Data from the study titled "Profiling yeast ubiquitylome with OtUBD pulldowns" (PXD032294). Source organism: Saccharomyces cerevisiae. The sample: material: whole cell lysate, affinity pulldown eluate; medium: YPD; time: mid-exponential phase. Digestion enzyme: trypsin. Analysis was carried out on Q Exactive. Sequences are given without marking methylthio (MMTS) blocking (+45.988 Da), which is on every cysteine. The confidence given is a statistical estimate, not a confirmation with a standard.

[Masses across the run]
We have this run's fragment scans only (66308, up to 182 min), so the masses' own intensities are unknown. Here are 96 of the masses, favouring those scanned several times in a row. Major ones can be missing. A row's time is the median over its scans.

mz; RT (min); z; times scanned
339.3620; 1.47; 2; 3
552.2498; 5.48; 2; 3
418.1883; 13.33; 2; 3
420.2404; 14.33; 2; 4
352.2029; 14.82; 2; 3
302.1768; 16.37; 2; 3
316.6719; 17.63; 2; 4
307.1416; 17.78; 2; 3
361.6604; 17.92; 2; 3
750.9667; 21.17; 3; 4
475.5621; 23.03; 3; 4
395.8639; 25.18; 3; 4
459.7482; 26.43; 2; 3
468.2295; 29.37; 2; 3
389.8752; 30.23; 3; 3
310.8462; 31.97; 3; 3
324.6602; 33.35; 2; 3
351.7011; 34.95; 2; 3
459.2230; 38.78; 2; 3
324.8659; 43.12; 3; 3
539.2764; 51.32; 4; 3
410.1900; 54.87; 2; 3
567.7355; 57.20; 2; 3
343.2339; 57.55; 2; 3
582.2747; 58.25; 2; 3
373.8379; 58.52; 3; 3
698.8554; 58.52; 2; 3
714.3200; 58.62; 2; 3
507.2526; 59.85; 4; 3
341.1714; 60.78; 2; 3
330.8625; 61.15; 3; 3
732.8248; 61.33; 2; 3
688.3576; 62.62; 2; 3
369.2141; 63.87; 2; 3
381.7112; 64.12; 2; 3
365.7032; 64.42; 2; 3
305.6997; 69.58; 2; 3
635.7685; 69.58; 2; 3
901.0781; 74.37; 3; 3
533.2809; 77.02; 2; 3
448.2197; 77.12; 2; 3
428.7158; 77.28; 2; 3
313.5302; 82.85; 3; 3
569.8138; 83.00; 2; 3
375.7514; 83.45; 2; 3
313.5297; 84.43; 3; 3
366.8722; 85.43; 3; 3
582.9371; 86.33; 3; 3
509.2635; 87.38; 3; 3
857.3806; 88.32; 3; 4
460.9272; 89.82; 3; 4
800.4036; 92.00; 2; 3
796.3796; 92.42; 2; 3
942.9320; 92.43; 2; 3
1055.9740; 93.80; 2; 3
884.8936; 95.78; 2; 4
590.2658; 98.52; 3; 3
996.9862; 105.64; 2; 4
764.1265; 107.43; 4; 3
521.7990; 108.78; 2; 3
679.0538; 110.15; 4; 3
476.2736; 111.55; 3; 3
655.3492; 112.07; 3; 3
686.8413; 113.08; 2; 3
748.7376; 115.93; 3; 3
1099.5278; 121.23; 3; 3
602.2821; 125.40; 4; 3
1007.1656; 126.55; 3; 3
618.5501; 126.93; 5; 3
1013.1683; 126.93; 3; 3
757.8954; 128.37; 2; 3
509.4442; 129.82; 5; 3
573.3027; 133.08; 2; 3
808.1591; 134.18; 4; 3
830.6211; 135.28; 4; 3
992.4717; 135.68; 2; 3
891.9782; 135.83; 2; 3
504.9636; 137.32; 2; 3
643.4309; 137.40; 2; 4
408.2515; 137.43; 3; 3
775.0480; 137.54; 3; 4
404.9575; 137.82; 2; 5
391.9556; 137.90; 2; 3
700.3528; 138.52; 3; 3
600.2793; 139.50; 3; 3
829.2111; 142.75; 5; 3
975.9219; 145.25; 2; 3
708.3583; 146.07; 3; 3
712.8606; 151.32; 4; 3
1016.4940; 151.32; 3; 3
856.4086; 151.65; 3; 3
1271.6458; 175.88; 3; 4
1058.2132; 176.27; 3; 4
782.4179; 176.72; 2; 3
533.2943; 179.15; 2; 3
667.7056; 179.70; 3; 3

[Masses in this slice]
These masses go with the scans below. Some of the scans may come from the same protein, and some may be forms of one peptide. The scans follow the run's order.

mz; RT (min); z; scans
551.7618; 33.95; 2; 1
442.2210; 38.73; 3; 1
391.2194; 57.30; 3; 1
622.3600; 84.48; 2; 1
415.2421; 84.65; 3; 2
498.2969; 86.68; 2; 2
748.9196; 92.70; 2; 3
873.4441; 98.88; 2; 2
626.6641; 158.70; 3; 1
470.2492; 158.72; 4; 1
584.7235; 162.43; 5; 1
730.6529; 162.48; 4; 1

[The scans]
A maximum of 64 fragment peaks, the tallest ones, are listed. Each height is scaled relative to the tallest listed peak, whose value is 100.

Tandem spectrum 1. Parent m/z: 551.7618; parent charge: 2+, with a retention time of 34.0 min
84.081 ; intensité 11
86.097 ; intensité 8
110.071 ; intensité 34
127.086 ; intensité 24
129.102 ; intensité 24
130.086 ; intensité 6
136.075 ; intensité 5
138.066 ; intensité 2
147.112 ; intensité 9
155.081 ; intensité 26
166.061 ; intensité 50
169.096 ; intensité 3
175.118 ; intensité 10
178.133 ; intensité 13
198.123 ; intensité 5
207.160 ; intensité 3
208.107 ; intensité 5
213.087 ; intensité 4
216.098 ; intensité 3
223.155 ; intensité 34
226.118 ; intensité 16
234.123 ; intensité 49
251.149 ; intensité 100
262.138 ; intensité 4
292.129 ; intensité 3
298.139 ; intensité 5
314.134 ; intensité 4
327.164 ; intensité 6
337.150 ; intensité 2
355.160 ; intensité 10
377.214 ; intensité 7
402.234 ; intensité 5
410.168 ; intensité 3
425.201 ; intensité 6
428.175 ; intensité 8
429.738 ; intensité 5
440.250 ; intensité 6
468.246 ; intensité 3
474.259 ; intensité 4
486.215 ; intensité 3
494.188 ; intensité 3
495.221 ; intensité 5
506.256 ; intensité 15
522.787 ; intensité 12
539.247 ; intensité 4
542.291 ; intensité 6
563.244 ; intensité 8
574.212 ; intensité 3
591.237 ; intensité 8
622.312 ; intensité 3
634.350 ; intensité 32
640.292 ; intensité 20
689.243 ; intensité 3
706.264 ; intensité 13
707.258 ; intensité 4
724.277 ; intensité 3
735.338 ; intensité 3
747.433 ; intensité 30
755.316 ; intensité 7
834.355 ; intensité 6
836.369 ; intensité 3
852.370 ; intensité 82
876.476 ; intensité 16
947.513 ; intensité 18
Hits:
#1 LHPDTNYDK: 99%
Source protein: Arrestin-related trafficking adapter 6 (ALY1, P36117)
Marked peaks: 84.081 [imm. K-NH3], 86.097 [imm. L/I], 110.071 [imm. H], 129.102 [y1-H2O], 130.086 [y1-NH3], 136.075 [imm. Y], 147.112 [y1], 223.155 [a2], 251.149 [b2], 262.138 [y2], 314.134 [PDT internal], 425.201 [y3], 428.175 [PDTN internal], 486.215 [y8-H2O²⁺], 494.188 [DTNY internal], 495.221 [y8²⁺], 539.247 [y4], 591.237 [PDTNY internal], 640.292 [y5], 706.264 [PDTNYD internal], 755.316 [y6], 834.355 [y7-H2O], 852.370 [y7]
Apparently also in the isolation window: GPAELKETTR/2 at m/z 551.30, with 155.081 [b2], 175.118 [y1], 226.118 [b3], 355.160 [b4], 377.214 [y3], 468.246 [b5], 506.256 [y4], 634.350 [y5], 747.433 [y6], 876.476 [y7], 947.513 [y8]

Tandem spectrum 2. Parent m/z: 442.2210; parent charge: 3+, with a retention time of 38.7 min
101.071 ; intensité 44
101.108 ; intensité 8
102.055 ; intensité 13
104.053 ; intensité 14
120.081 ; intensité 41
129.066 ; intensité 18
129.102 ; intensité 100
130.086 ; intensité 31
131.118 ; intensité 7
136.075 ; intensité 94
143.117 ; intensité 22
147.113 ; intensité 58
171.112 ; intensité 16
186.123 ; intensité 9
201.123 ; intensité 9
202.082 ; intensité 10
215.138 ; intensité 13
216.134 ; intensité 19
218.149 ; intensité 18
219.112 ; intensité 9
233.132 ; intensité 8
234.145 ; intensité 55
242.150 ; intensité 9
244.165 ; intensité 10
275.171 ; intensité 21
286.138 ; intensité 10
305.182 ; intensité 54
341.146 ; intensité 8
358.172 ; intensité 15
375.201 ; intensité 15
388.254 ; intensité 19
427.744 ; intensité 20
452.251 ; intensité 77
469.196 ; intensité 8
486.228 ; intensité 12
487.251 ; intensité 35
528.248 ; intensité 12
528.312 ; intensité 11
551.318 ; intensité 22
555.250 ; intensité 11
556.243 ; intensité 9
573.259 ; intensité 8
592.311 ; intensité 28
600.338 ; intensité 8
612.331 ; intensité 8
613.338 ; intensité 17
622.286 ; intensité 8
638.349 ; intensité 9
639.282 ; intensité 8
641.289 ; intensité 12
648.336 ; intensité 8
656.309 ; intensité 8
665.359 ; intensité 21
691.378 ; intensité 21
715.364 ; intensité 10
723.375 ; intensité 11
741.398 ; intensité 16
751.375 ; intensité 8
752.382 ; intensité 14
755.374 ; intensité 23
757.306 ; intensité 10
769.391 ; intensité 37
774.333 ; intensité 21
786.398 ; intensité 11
Hits:
#1 KNDQSSNVFASK: 99%
Source protein: Arrestin-related trafficking adapter 6 (ALY1, P36117)
Marked peaks: 101.071 [imm. Q], 101.108 [a1], 120.081 [imm. F], 129.102 [y1-H2O], 130.086 [y1-NH3], 147.113 [y1], 216.134 [y2-H2O], 234.145 [y2], 305.182 [y3], 341.146 [b3-NH3], 358.172 [b3], 452.251 [y4], 469.196 [b4-NH3], 486.228 [b4], 551.318 [y5], 555.250 [b5-H2O], 556.243 [b5-NH3], 573.259 [b5], 648.336 [y6-NH3], 665.359 [y6], 752.382 [y7], 757.306 [b7-NH3], 774.333 [b7]

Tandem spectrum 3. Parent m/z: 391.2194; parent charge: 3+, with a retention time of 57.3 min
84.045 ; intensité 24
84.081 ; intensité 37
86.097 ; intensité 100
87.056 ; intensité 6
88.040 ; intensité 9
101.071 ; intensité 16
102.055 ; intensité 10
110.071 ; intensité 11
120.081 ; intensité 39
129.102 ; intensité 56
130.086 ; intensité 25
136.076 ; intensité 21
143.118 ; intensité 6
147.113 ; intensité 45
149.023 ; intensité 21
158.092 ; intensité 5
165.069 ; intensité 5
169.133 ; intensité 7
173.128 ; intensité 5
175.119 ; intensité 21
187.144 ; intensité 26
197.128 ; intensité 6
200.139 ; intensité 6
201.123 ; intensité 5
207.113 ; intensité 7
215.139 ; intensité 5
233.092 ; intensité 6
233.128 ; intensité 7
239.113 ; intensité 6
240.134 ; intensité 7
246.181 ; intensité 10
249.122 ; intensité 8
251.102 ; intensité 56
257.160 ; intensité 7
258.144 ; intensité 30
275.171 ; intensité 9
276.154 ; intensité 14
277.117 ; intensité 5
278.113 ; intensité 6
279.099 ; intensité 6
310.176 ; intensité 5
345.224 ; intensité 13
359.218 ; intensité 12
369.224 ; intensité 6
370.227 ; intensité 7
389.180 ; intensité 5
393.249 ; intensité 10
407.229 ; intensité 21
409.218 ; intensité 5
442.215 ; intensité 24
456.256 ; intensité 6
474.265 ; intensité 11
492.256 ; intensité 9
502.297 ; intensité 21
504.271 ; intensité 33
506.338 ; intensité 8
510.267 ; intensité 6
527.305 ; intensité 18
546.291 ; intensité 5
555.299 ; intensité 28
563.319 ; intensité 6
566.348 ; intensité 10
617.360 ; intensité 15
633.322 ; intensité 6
Hits:
#1 NRGNILLDEK: 98%
Source protein: Arrestin-related trafficking adapter 6 (ALY1, P36117)
Marked peaks: 84.045 [imm. E-H2O], 84.081 [imm. K-NH3], 86.097 [imm. L/I], 87.056 [a1], 88.040 [imm. D], 102.055 [imm. E], 129.102 [y1-H2O], 130.086 [y1-NH3], 147.113 [y1], 258.144 [y2-H2O], 276.154 [y2], 442.215 [b4], 504.271 [y4], 527.305 [a5], 555.299 [b5], 617.360 [y5]

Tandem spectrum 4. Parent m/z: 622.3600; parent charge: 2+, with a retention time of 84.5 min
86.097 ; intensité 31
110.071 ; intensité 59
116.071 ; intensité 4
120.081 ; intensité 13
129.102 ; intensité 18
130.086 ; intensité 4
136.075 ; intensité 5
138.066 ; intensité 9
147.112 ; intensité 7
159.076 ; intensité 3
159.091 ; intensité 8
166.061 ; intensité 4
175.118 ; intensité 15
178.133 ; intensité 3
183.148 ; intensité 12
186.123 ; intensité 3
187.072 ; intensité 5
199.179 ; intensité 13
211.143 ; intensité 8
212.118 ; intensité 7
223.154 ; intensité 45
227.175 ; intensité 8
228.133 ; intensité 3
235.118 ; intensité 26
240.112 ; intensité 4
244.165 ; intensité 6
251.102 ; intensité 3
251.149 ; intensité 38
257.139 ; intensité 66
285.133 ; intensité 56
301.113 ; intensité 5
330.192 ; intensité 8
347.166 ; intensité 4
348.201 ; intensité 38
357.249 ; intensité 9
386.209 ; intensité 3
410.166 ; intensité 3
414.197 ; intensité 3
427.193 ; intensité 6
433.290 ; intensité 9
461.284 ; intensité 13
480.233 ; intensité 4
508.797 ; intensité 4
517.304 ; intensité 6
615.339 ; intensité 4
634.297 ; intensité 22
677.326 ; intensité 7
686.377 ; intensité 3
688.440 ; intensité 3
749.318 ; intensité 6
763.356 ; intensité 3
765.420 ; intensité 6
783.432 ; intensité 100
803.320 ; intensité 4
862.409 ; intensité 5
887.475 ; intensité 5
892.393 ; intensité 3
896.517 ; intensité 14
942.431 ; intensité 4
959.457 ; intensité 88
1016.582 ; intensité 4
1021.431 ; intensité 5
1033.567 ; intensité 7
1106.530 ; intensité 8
Hits:
#1 LPHIPAGSNPLK: 99%
Source protein: Arrestin-related trafficking adapter 6 (ALY1, P36117)
Marked peaks: 86.097 [imm. L/I], 110.071 [imm. H], 129.102 [y1-H2O], 130.086 [y1-NH3], 147.112 [y1], 183.148 [a2], 211.143 [b2], 330.192 [b3-H2O], 348.201 [b3], 357.249 [y3], 427.193 [PAGSN internal], 433.290 [a4], 461.284 [b4], 615.339 [y6], 686.377 [y7], 765.420 [y8-H2O], 783.432 [y8], 887.475 [b9], 896.517 [y9], 1033.567 [y10]

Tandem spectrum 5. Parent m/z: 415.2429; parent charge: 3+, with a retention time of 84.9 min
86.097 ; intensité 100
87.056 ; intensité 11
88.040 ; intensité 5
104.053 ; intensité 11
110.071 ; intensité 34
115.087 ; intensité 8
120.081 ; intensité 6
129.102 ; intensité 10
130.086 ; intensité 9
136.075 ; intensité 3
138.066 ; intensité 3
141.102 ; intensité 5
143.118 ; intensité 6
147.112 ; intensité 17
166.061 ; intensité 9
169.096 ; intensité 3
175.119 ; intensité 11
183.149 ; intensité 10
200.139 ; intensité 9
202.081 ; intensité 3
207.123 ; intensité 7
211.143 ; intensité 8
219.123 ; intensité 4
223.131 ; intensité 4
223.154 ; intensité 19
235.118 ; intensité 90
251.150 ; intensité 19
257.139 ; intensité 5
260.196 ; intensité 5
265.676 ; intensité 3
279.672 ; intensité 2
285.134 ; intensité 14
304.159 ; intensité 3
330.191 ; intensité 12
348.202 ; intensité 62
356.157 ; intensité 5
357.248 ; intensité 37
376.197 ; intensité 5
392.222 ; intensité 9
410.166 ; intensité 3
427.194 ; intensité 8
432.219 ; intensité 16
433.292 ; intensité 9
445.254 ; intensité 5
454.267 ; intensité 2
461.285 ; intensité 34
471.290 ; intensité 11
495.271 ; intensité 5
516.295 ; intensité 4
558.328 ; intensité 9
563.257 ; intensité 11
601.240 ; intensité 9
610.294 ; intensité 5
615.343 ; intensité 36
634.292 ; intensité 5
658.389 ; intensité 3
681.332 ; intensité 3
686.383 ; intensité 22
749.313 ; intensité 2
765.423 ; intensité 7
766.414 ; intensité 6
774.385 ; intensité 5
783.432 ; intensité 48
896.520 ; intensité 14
Same neutral mass as scan 4, in a different charge state and at about the same time. Shared peaks include that scan's b3, b4, y1, y3, y6, y7, y8 and y9.
Hits:
#1 LPHIPAGSNPLK: 99%
Source protein: Arrestin-related trafficking adapter 6 (ALY1, P36117)
Marked peaks: 86.097 [imm. L/I], 87.056 [imm. N], 110.071 [imm. H], 129.102 [y1-H2O], 130.086 [y1-NH3], 141.102 [PA-CO internal], 147.112 [y1], 169.096 [PA internal], 183.149 [a2], 202.081 [SN internal], 207.123 [PH-CO internal], 211.143 [b2], 223.154 [HI-CO internal], 235.118 [PH internal], 251.150 [HI internal], 260.196 [y2], 279.672 [b5²⁺], 330.191 [b3-H2O], 348.202 [b3], 356.157 [GSNP internal], 357.248 [y3], 392.222 [y8²⁺], 427.194 [PAGSN internal], 433.292 [a4], 445.254 [PHIP internal], 454.267 [y4-NH3], 461.285 [b4], 471.290 [y4], 516.295 [PHIPA internal], 558.328 [y5], 615.343 [y6], 686.383 [y7], 765.423 [y8-H2O], 766.414 [y8-NH3], 783.432 [y8], 896.520 [y9]

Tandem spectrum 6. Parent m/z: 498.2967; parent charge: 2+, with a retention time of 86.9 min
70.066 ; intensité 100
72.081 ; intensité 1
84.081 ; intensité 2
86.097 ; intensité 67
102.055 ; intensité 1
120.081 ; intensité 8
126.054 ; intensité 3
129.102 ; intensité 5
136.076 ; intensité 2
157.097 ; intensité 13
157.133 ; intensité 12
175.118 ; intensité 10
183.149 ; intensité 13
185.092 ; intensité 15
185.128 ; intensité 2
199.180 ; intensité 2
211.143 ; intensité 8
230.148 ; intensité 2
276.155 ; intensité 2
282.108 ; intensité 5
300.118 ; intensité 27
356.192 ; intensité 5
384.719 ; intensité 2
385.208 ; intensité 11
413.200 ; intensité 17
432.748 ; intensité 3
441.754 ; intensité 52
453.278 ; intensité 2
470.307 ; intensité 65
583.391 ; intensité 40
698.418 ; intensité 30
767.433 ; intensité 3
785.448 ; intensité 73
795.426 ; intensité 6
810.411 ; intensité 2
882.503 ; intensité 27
Hits:
#1 IPSDLPVVR: 99%
Source protein: Arrestin-related trafficking adapter 6 (ALY1, P36117)
Marked peaks: 70.066 [imm. P], 72.081 [imm. V], 86.097 [imm. L/I], 157.097 [PS-CO internal], 175.118 [y1], 183.149 [a2], 185.092 [PS internal], 211.143 [b2], 282.108 [PSD-H2O internal], 300.118 [PSD internal], 384.719 [y7-NH3²⁺], 385.208 [a4], 413.200 [b4], 432.748 [y8-H2O²⁺], 441.754 [y8²⁺], 453.278 [y4-NH3], 470.307 [y4], 583.391 [y5], 698.418 [y6], 767.433 [y7-H2O], 785.448 [y7], 882.503 [y8]

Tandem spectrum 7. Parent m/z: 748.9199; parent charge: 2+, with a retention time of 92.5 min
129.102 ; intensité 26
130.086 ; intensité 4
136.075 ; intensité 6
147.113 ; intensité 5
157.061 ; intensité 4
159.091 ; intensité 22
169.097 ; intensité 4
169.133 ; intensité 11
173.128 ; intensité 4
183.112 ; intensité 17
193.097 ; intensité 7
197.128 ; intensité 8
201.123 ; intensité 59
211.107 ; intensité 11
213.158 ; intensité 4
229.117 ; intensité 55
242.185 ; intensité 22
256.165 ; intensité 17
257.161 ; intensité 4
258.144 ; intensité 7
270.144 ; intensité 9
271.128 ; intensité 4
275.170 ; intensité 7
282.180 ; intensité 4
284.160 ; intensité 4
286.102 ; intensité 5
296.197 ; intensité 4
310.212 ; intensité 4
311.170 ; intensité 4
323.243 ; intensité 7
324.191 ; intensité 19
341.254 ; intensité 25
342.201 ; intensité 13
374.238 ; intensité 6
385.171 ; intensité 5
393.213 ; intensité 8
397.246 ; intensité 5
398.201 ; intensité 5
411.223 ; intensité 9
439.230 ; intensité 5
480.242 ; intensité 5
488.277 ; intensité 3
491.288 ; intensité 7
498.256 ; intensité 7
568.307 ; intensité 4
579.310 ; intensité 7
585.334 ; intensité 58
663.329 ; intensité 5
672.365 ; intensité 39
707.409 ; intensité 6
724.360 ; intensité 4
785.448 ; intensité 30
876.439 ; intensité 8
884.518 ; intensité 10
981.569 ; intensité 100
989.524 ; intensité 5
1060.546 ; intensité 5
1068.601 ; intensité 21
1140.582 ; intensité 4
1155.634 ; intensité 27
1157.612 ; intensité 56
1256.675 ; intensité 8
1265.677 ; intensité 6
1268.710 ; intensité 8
Hits:
#1 EVLSSPVLSPNVQK: 99%
Source protein: Arrestin-related trafficking adapter 6 (ALY1, P36117)
Marked peaks: 129.102 [y1-H2O], 130.086 [y1-NH3], 147.113 [y1], 169.133 [PV-CO internal], 197.128 [PV internal], 201.123 [a2], 211.107 [b2-H2O], 213.158 [VL internal], 229.117 [b2], 257.161 [y2-H2O], 258.144 [y2-NH3], 275.170 [y2], 284.160 [SPV internal], 310.212 [PVL internal], 311.170 [PNV internal], 324.191 [b3-H2O], 342.201 [b3], 374.238 [y3], 398.201 [SPNV internal], 411.223 [b4-H2O], 439.230 [PNVQ internal], 488.277 [y4], 491.288 [y9²⁺], 498.256 [b5-H2O], 568.307 [y5-NH3], 585.334 [y5], 672.365 [y6], 785.448 [y7], 884.518 [y8], 981.569 [y9], 1068.601 [y10], 1155.634 [y11], 1268.710 [y12]

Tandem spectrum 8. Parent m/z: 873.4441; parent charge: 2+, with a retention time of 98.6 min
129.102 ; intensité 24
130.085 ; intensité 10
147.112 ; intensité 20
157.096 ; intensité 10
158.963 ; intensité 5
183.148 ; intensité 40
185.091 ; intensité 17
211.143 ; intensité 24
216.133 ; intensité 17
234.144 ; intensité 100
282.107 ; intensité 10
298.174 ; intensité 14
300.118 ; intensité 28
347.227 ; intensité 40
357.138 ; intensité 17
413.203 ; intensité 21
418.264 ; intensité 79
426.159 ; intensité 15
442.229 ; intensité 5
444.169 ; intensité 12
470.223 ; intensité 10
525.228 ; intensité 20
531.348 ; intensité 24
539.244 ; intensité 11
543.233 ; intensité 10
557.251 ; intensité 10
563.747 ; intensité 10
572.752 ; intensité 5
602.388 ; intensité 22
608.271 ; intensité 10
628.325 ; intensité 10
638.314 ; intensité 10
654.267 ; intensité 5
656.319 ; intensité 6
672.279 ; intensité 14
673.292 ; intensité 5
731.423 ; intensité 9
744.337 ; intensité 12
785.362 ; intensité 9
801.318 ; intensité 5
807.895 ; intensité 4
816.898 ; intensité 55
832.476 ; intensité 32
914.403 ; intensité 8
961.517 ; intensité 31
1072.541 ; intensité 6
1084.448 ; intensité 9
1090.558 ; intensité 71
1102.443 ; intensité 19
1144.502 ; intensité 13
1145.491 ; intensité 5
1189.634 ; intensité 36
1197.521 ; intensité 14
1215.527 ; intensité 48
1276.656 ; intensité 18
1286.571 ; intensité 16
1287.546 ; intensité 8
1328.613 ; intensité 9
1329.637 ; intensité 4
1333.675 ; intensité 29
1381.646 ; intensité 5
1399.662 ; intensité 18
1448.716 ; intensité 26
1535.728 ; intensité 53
Hits:
#1 LPSDGSVEETEAIAISK: 99%
Source protein: Arrestin-related trafficking adapter 6 (ALY1, P36117)
Marked peaks: 129.102 [y1-H2O], 130.085 [y1-NH3], 147.112 [y1], 157.096 [PS-CO internal], 183.148 [a2], 185.091 [PS internal], 211.143 [b2], 216.133 [y2-H2O], 234.144 [y2], 282.107 [PSD-H2O internal], 298.174 [b3], 300.118 [PSD internal], 347.227 [y3], 357.138 [PSDG internal], 413.203 [b4], 418.264 [y4], 442.229 [a5], 444.169 [PSDGS internal], 470.223 [b5], 531.348 [y5], 539.244 [b6-H2O], 557.251 [b6], 602.388 [y6], 628.325 [a7], 638.314 [b7-H2O], 656.319 [b7], 731.423 [y7], 785.362 [b8], 807.895 [y16-H2O²⁺], 816.898 [y16²⁺], 832.476 [y8], 914.403 [b9], 961.517 [y9], 1072.541 [y10-H2O], 1090.558 [y10], 1144.502 [b11], 1189.634 [y11], 1197.521 [b12-H2O], 1215.527 [b12], 1276.656 [y12], 1328.613 [b13], 1333.675 [y13], 1381.646 [b14-H2O], 1399.662 [b14], 1448.716 [y14], 1535.728 [y15]

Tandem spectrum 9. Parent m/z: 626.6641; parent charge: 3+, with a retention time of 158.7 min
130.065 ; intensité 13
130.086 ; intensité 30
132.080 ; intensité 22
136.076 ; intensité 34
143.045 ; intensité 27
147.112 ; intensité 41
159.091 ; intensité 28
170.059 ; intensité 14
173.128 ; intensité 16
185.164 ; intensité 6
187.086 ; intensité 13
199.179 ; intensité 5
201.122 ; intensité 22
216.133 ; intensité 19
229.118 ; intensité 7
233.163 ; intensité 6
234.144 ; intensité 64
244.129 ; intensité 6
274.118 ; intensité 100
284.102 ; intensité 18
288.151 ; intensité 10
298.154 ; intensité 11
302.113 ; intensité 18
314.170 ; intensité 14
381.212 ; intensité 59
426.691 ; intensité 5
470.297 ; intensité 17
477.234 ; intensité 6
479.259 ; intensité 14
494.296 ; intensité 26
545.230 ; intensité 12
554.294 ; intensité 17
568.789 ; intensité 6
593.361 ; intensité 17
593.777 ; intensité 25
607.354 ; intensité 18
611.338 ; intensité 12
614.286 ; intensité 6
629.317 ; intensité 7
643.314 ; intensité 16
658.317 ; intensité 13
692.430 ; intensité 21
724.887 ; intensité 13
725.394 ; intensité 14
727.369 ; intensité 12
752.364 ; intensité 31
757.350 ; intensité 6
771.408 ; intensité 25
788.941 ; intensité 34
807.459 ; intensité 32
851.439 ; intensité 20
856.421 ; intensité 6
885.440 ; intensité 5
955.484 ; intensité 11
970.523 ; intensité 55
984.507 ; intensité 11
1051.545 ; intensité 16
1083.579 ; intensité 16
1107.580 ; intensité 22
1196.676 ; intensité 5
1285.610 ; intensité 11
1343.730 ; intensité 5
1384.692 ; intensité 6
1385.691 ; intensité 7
Hits:
#1 DWKDLLHYDVVIFSK: 99%
Source protein: Arrestin-related trafficking adapter 6 (ALY1, P36117)
Marked peaks: 130.086 [y1-NH3], 136.076 [imm. Y], 147.112 [y1], 159.091 [imm. W], 201.122 [DL-CO internal], 216.133 [y2-H2O], 229.118 [DL internal], 234.144 [y2], 244.129 [KD internal], 274.118 [a2], 284.102 [b2-H2O], 302.113 [b2], 314.170 [DVV internal], 381.212 [y3], 470.297 [KDLL internal], 477.234 [YDVV internal], 479.259 [DLLH internal], 494.296 [y4], 545.230 [b4], 554.294 [y9²⁺], 593.361 [y5], 593.777 [b9²⁺], 643.314 [b10²⁺], 658.317 [b5], 692.430 [y6], 724.887 [y12²⁺], 725.394 [y12²⁺+i], 771.408 [b6], 788.941 [y13²⁺], 807.459 [y7], 970.523 [y8], 1107.580 [y9], 1285.610 [b10], 1384.692 [b11], 1385.691 [b11+i]

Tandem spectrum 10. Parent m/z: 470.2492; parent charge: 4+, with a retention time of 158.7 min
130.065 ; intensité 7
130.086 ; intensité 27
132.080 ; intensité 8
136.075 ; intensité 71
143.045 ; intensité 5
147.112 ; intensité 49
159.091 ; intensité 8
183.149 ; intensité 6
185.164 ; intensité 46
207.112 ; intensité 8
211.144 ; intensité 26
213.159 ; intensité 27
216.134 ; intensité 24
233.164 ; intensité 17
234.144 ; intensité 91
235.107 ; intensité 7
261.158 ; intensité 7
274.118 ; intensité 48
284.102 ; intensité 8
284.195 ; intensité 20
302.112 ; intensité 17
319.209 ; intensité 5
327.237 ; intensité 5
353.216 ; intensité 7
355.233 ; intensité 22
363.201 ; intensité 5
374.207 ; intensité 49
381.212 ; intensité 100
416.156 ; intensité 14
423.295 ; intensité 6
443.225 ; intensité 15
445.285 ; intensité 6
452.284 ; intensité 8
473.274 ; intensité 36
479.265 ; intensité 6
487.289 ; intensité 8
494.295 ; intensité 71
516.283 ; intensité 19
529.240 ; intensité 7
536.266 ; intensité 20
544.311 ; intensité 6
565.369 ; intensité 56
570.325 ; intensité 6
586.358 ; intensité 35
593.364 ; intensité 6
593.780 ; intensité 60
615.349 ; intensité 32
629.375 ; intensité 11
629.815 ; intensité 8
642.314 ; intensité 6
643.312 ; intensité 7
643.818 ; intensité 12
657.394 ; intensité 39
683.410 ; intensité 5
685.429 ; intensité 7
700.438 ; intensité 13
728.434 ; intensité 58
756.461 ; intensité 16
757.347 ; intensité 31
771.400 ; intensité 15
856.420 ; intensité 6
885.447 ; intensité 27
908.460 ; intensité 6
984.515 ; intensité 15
The same neutral mass as scan 9, at another charge and at about the same time. The peaks in common include scan 9's b6, b9²⁺, b10²⁺, y1, y2, y3, y4 and y5.
Hits:
#1 DWKDLLHYDVVIFSK: 99%
Source protein: Arrestin-related trafficking adapter 6 (ALY1, P36117)
Marked peaks: 130.086 [y1-NH3], 136.075 [imm. Y], 147.112 [y1], 159.091 [imm. W], 185.164 [VI-CO internal], 207.112 [FS-CO internal], 213.159 [VI internal], 216.134 [y2-H2O], 233.164 [IF-CO internal], 234.144 [y2], 235.107 [FS internal], 261.158 [IF internal], 274.118 [a2], 284.102 [b2-H2O], 302.112 [b2], 363.201 [y3-H2O], 381.212 [y3], 416.156 [HYD internal], 494.295 [y4], 529.240 [LHYD internal], 536.266 [b8²⁺], 593.364 [y5], 593.780 [b9²⁺], 643.312 [b10²⁺], 771.400 [b6], 908.460 [b7]

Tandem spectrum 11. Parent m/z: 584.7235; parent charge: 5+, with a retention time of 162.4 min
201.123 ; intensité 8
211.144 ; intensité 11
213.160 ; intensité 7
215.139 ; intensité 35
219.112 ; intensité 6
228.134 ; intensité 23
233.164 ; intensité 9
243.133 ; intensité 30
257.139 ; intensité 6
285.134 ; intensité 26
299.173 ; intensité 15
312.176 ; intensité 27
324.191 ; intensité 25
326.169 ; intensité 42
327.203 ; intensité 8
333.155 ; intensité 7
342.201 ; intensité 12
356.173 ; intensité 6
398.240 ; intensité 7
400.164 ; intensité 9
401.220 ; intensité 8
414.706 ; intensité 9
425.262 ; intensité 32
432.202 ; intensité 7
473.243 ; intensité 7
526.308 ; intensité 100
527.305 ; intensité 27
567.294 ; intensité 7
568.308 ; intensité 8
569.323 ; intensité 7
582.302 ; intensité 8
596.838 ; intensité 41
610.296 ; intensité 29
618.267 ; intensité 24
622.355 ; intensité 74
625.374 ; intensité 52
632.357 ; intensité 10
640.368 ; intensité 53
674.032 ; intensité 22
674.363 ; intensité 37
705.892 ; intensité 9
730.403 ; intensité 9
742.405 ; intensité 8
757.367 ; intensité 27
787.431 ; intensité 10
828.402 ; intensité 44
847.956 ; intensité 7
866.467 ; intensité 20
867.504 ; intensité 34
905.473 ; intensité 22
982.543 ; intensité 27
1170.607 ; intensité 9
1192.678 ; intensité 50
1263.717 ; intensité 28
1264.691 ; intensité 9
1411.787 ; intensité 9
Hits:
#1 EIVLNAFLPIDFHFAPLDK[+114.0429]VTLHR: 90%
Source protein: Arrestin-related trafficking adapter 6 (ALY1, P36117)
Marked peaks: 201.123 [VT internal], 211.144 [LP internal], 213.160 [IV internal], 215.139 [a2], 219.112 [AF internal], 228.134 [LN internal], 243.133 [b2], 257.139 [FH-CO internal], 285.134 [FH internal], 299.173 [LNA internal], 312.176 [y2], 324.191 [b3-H2O], 326.169 [PID internal], 327.203 [VLN internal], 333.155 [NAF internal], 342.201 [b3], 356.173 [HFA internal], 398.240 [VLNA internal], 425.262 [y3], 432.202 [FHF internal], 526.308 [y4], 568.308 [PLDK[+114.0429] internal], 569.323 [b5], 596.838 [y9²⁺], 610.296 [PIDFH internal], 622.355 [b6-H2O], 625.374 [y5], 632.357 [y10²⁺], 640.368 [b6], 674.032 [y16³⁺], 674.363 [y16³⁺+i], 705.892 [y11²⁺], 757.367 [PIDFHF internal], 787.431 [b7], 847.956 [y13²⁺], 867.504 [y6], 905.473 [y14²⁺], 982.543 [y7], 1192.678 [y9], 1263.717 [y10]

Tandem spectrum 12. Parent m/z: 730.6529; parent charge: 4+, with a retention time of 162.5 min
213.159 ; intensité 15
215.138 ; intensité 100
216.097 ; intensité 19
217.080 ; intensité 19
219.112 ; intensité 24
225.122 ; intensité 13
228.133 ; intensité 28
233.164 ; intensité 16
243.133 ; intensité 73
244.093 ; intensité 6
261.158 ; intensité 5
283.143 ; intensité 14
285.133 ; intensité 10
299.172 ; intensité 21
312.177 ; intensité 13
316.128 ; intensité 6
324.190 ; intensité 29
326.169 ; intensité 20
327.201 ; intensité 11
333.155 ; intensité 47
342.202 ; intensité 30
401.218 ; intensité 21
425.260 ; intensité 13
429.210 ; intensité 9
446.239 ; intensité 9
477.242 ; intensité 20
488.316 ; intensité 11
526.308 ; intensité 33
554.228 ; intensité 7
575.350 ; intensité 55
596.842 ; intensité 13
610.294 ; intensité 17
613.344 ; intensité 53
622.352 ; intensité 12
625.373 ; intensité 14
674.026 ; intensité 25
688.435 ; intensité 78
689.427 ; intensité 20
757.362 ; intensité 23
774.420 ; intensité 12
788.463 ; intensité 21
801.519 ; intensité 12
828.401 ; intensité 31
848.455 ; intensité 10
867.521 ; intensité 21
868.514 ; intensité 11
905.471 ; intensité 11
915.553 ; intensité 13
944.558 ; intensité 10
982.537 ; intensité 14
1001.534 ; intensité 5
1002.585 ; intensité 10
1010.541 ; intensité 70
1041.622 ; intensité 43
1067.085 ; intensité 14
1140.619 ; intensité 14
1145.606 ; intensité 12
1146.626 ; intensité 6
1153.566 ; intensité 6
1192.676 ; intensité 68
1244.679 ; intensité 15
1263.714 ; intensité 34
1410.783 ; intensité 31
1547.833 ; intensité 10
The same neutral mass as scan 11, in a different charge state and at about the same time. Shared peaks include that scan's y5, y6, y7, y9, y9²⁺, y10, y14²⁺ and y16³⁺.
Hits:
#1 EIVLNAFLPIDFHFAPLDK[+114.0429]VTLHR: 90%
Source protein: Arrestin-related trafficking adapter 6 (ALY1, P36117)
Marked peaks: 213.159 [IV internal], 215.138 [a2], 219.112 [AF internal], 225.122 [b2-H2O], 228.133 [LN internal], 233.164 [FL-CO internal], 243.133 [b2], 261.158 [FL internal], 285.133 [FH internal], 299.172 [LNA internal], 312.177 [y2], 324.190 [b3-H2O], 326.169 [PID internal], 327.201 [VLN internal], 333.155 [NAF internal], 342.202 [b3], 425.260 [y3], 446.239 [LNAF internal], 526.308 [y4], 596.842 [y9²⁺], 610.294 [PIDFH internal], 622.352 [b6-H2O], 625.373 [y5], 674.026 [y16³⁺], 757.362 [PIDFHF internal], 774.420 [y12²⁺], 867.521 [y6], 905.471 [y14²⁺], 982.537 [y7], 1001.534 [y16-H2O²⁺], 1010.541 [y16²⁺], 1067.085 [y17²⁺], 1140.619 [y18²⁺], 1192.676 [y9], 1263.714 [y10], 1410.783 [y11], 1547.833 [y12]

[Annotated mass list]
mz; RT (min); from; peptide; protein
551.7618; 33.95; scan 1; LHPDTNYDK; ALY1
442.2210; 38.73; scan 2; KNDQSSNVFASK; ALY1
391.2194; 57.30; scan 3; NRGNILLDEK; ALY1
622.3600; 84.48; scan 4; LPHIPAGSNPLK; ALY1
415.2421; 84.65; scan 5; LPHIPAGSNPLK; ALY1
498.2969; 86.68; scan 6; IPSDLPVVR; ALY1
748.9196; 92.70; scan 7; EVLSSPVLSPNVQK; ALY1
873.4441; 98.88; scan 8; LPSDGSVEETEAIAISK; ALY1
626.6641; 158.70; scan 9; DWKDLLHYDVVIFSK; ALY1
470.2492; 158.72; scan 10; DWKDLLHYDVVIFSK; ALY1
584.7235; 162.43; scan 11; EIVLNAFLPIDFHFAPLDK[+114.0429]VTLHR; ALY1
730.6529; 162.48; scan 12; EIVLNAFLPIDFHFAPLDK[+114.0429]VTLHR; ALY1

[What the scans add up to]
- Scans 1, 2, 3, 4, 5, 6, 7, 8, 9, 10, 11 and 12: 9 peptides of Arrestin-related trafficking adapter 6 (ALY1, P36117). These scans cover residues 329-384, 425-436, 439-448, 473-481, 565-578, 583-591 and 608-619 of its 915 residues.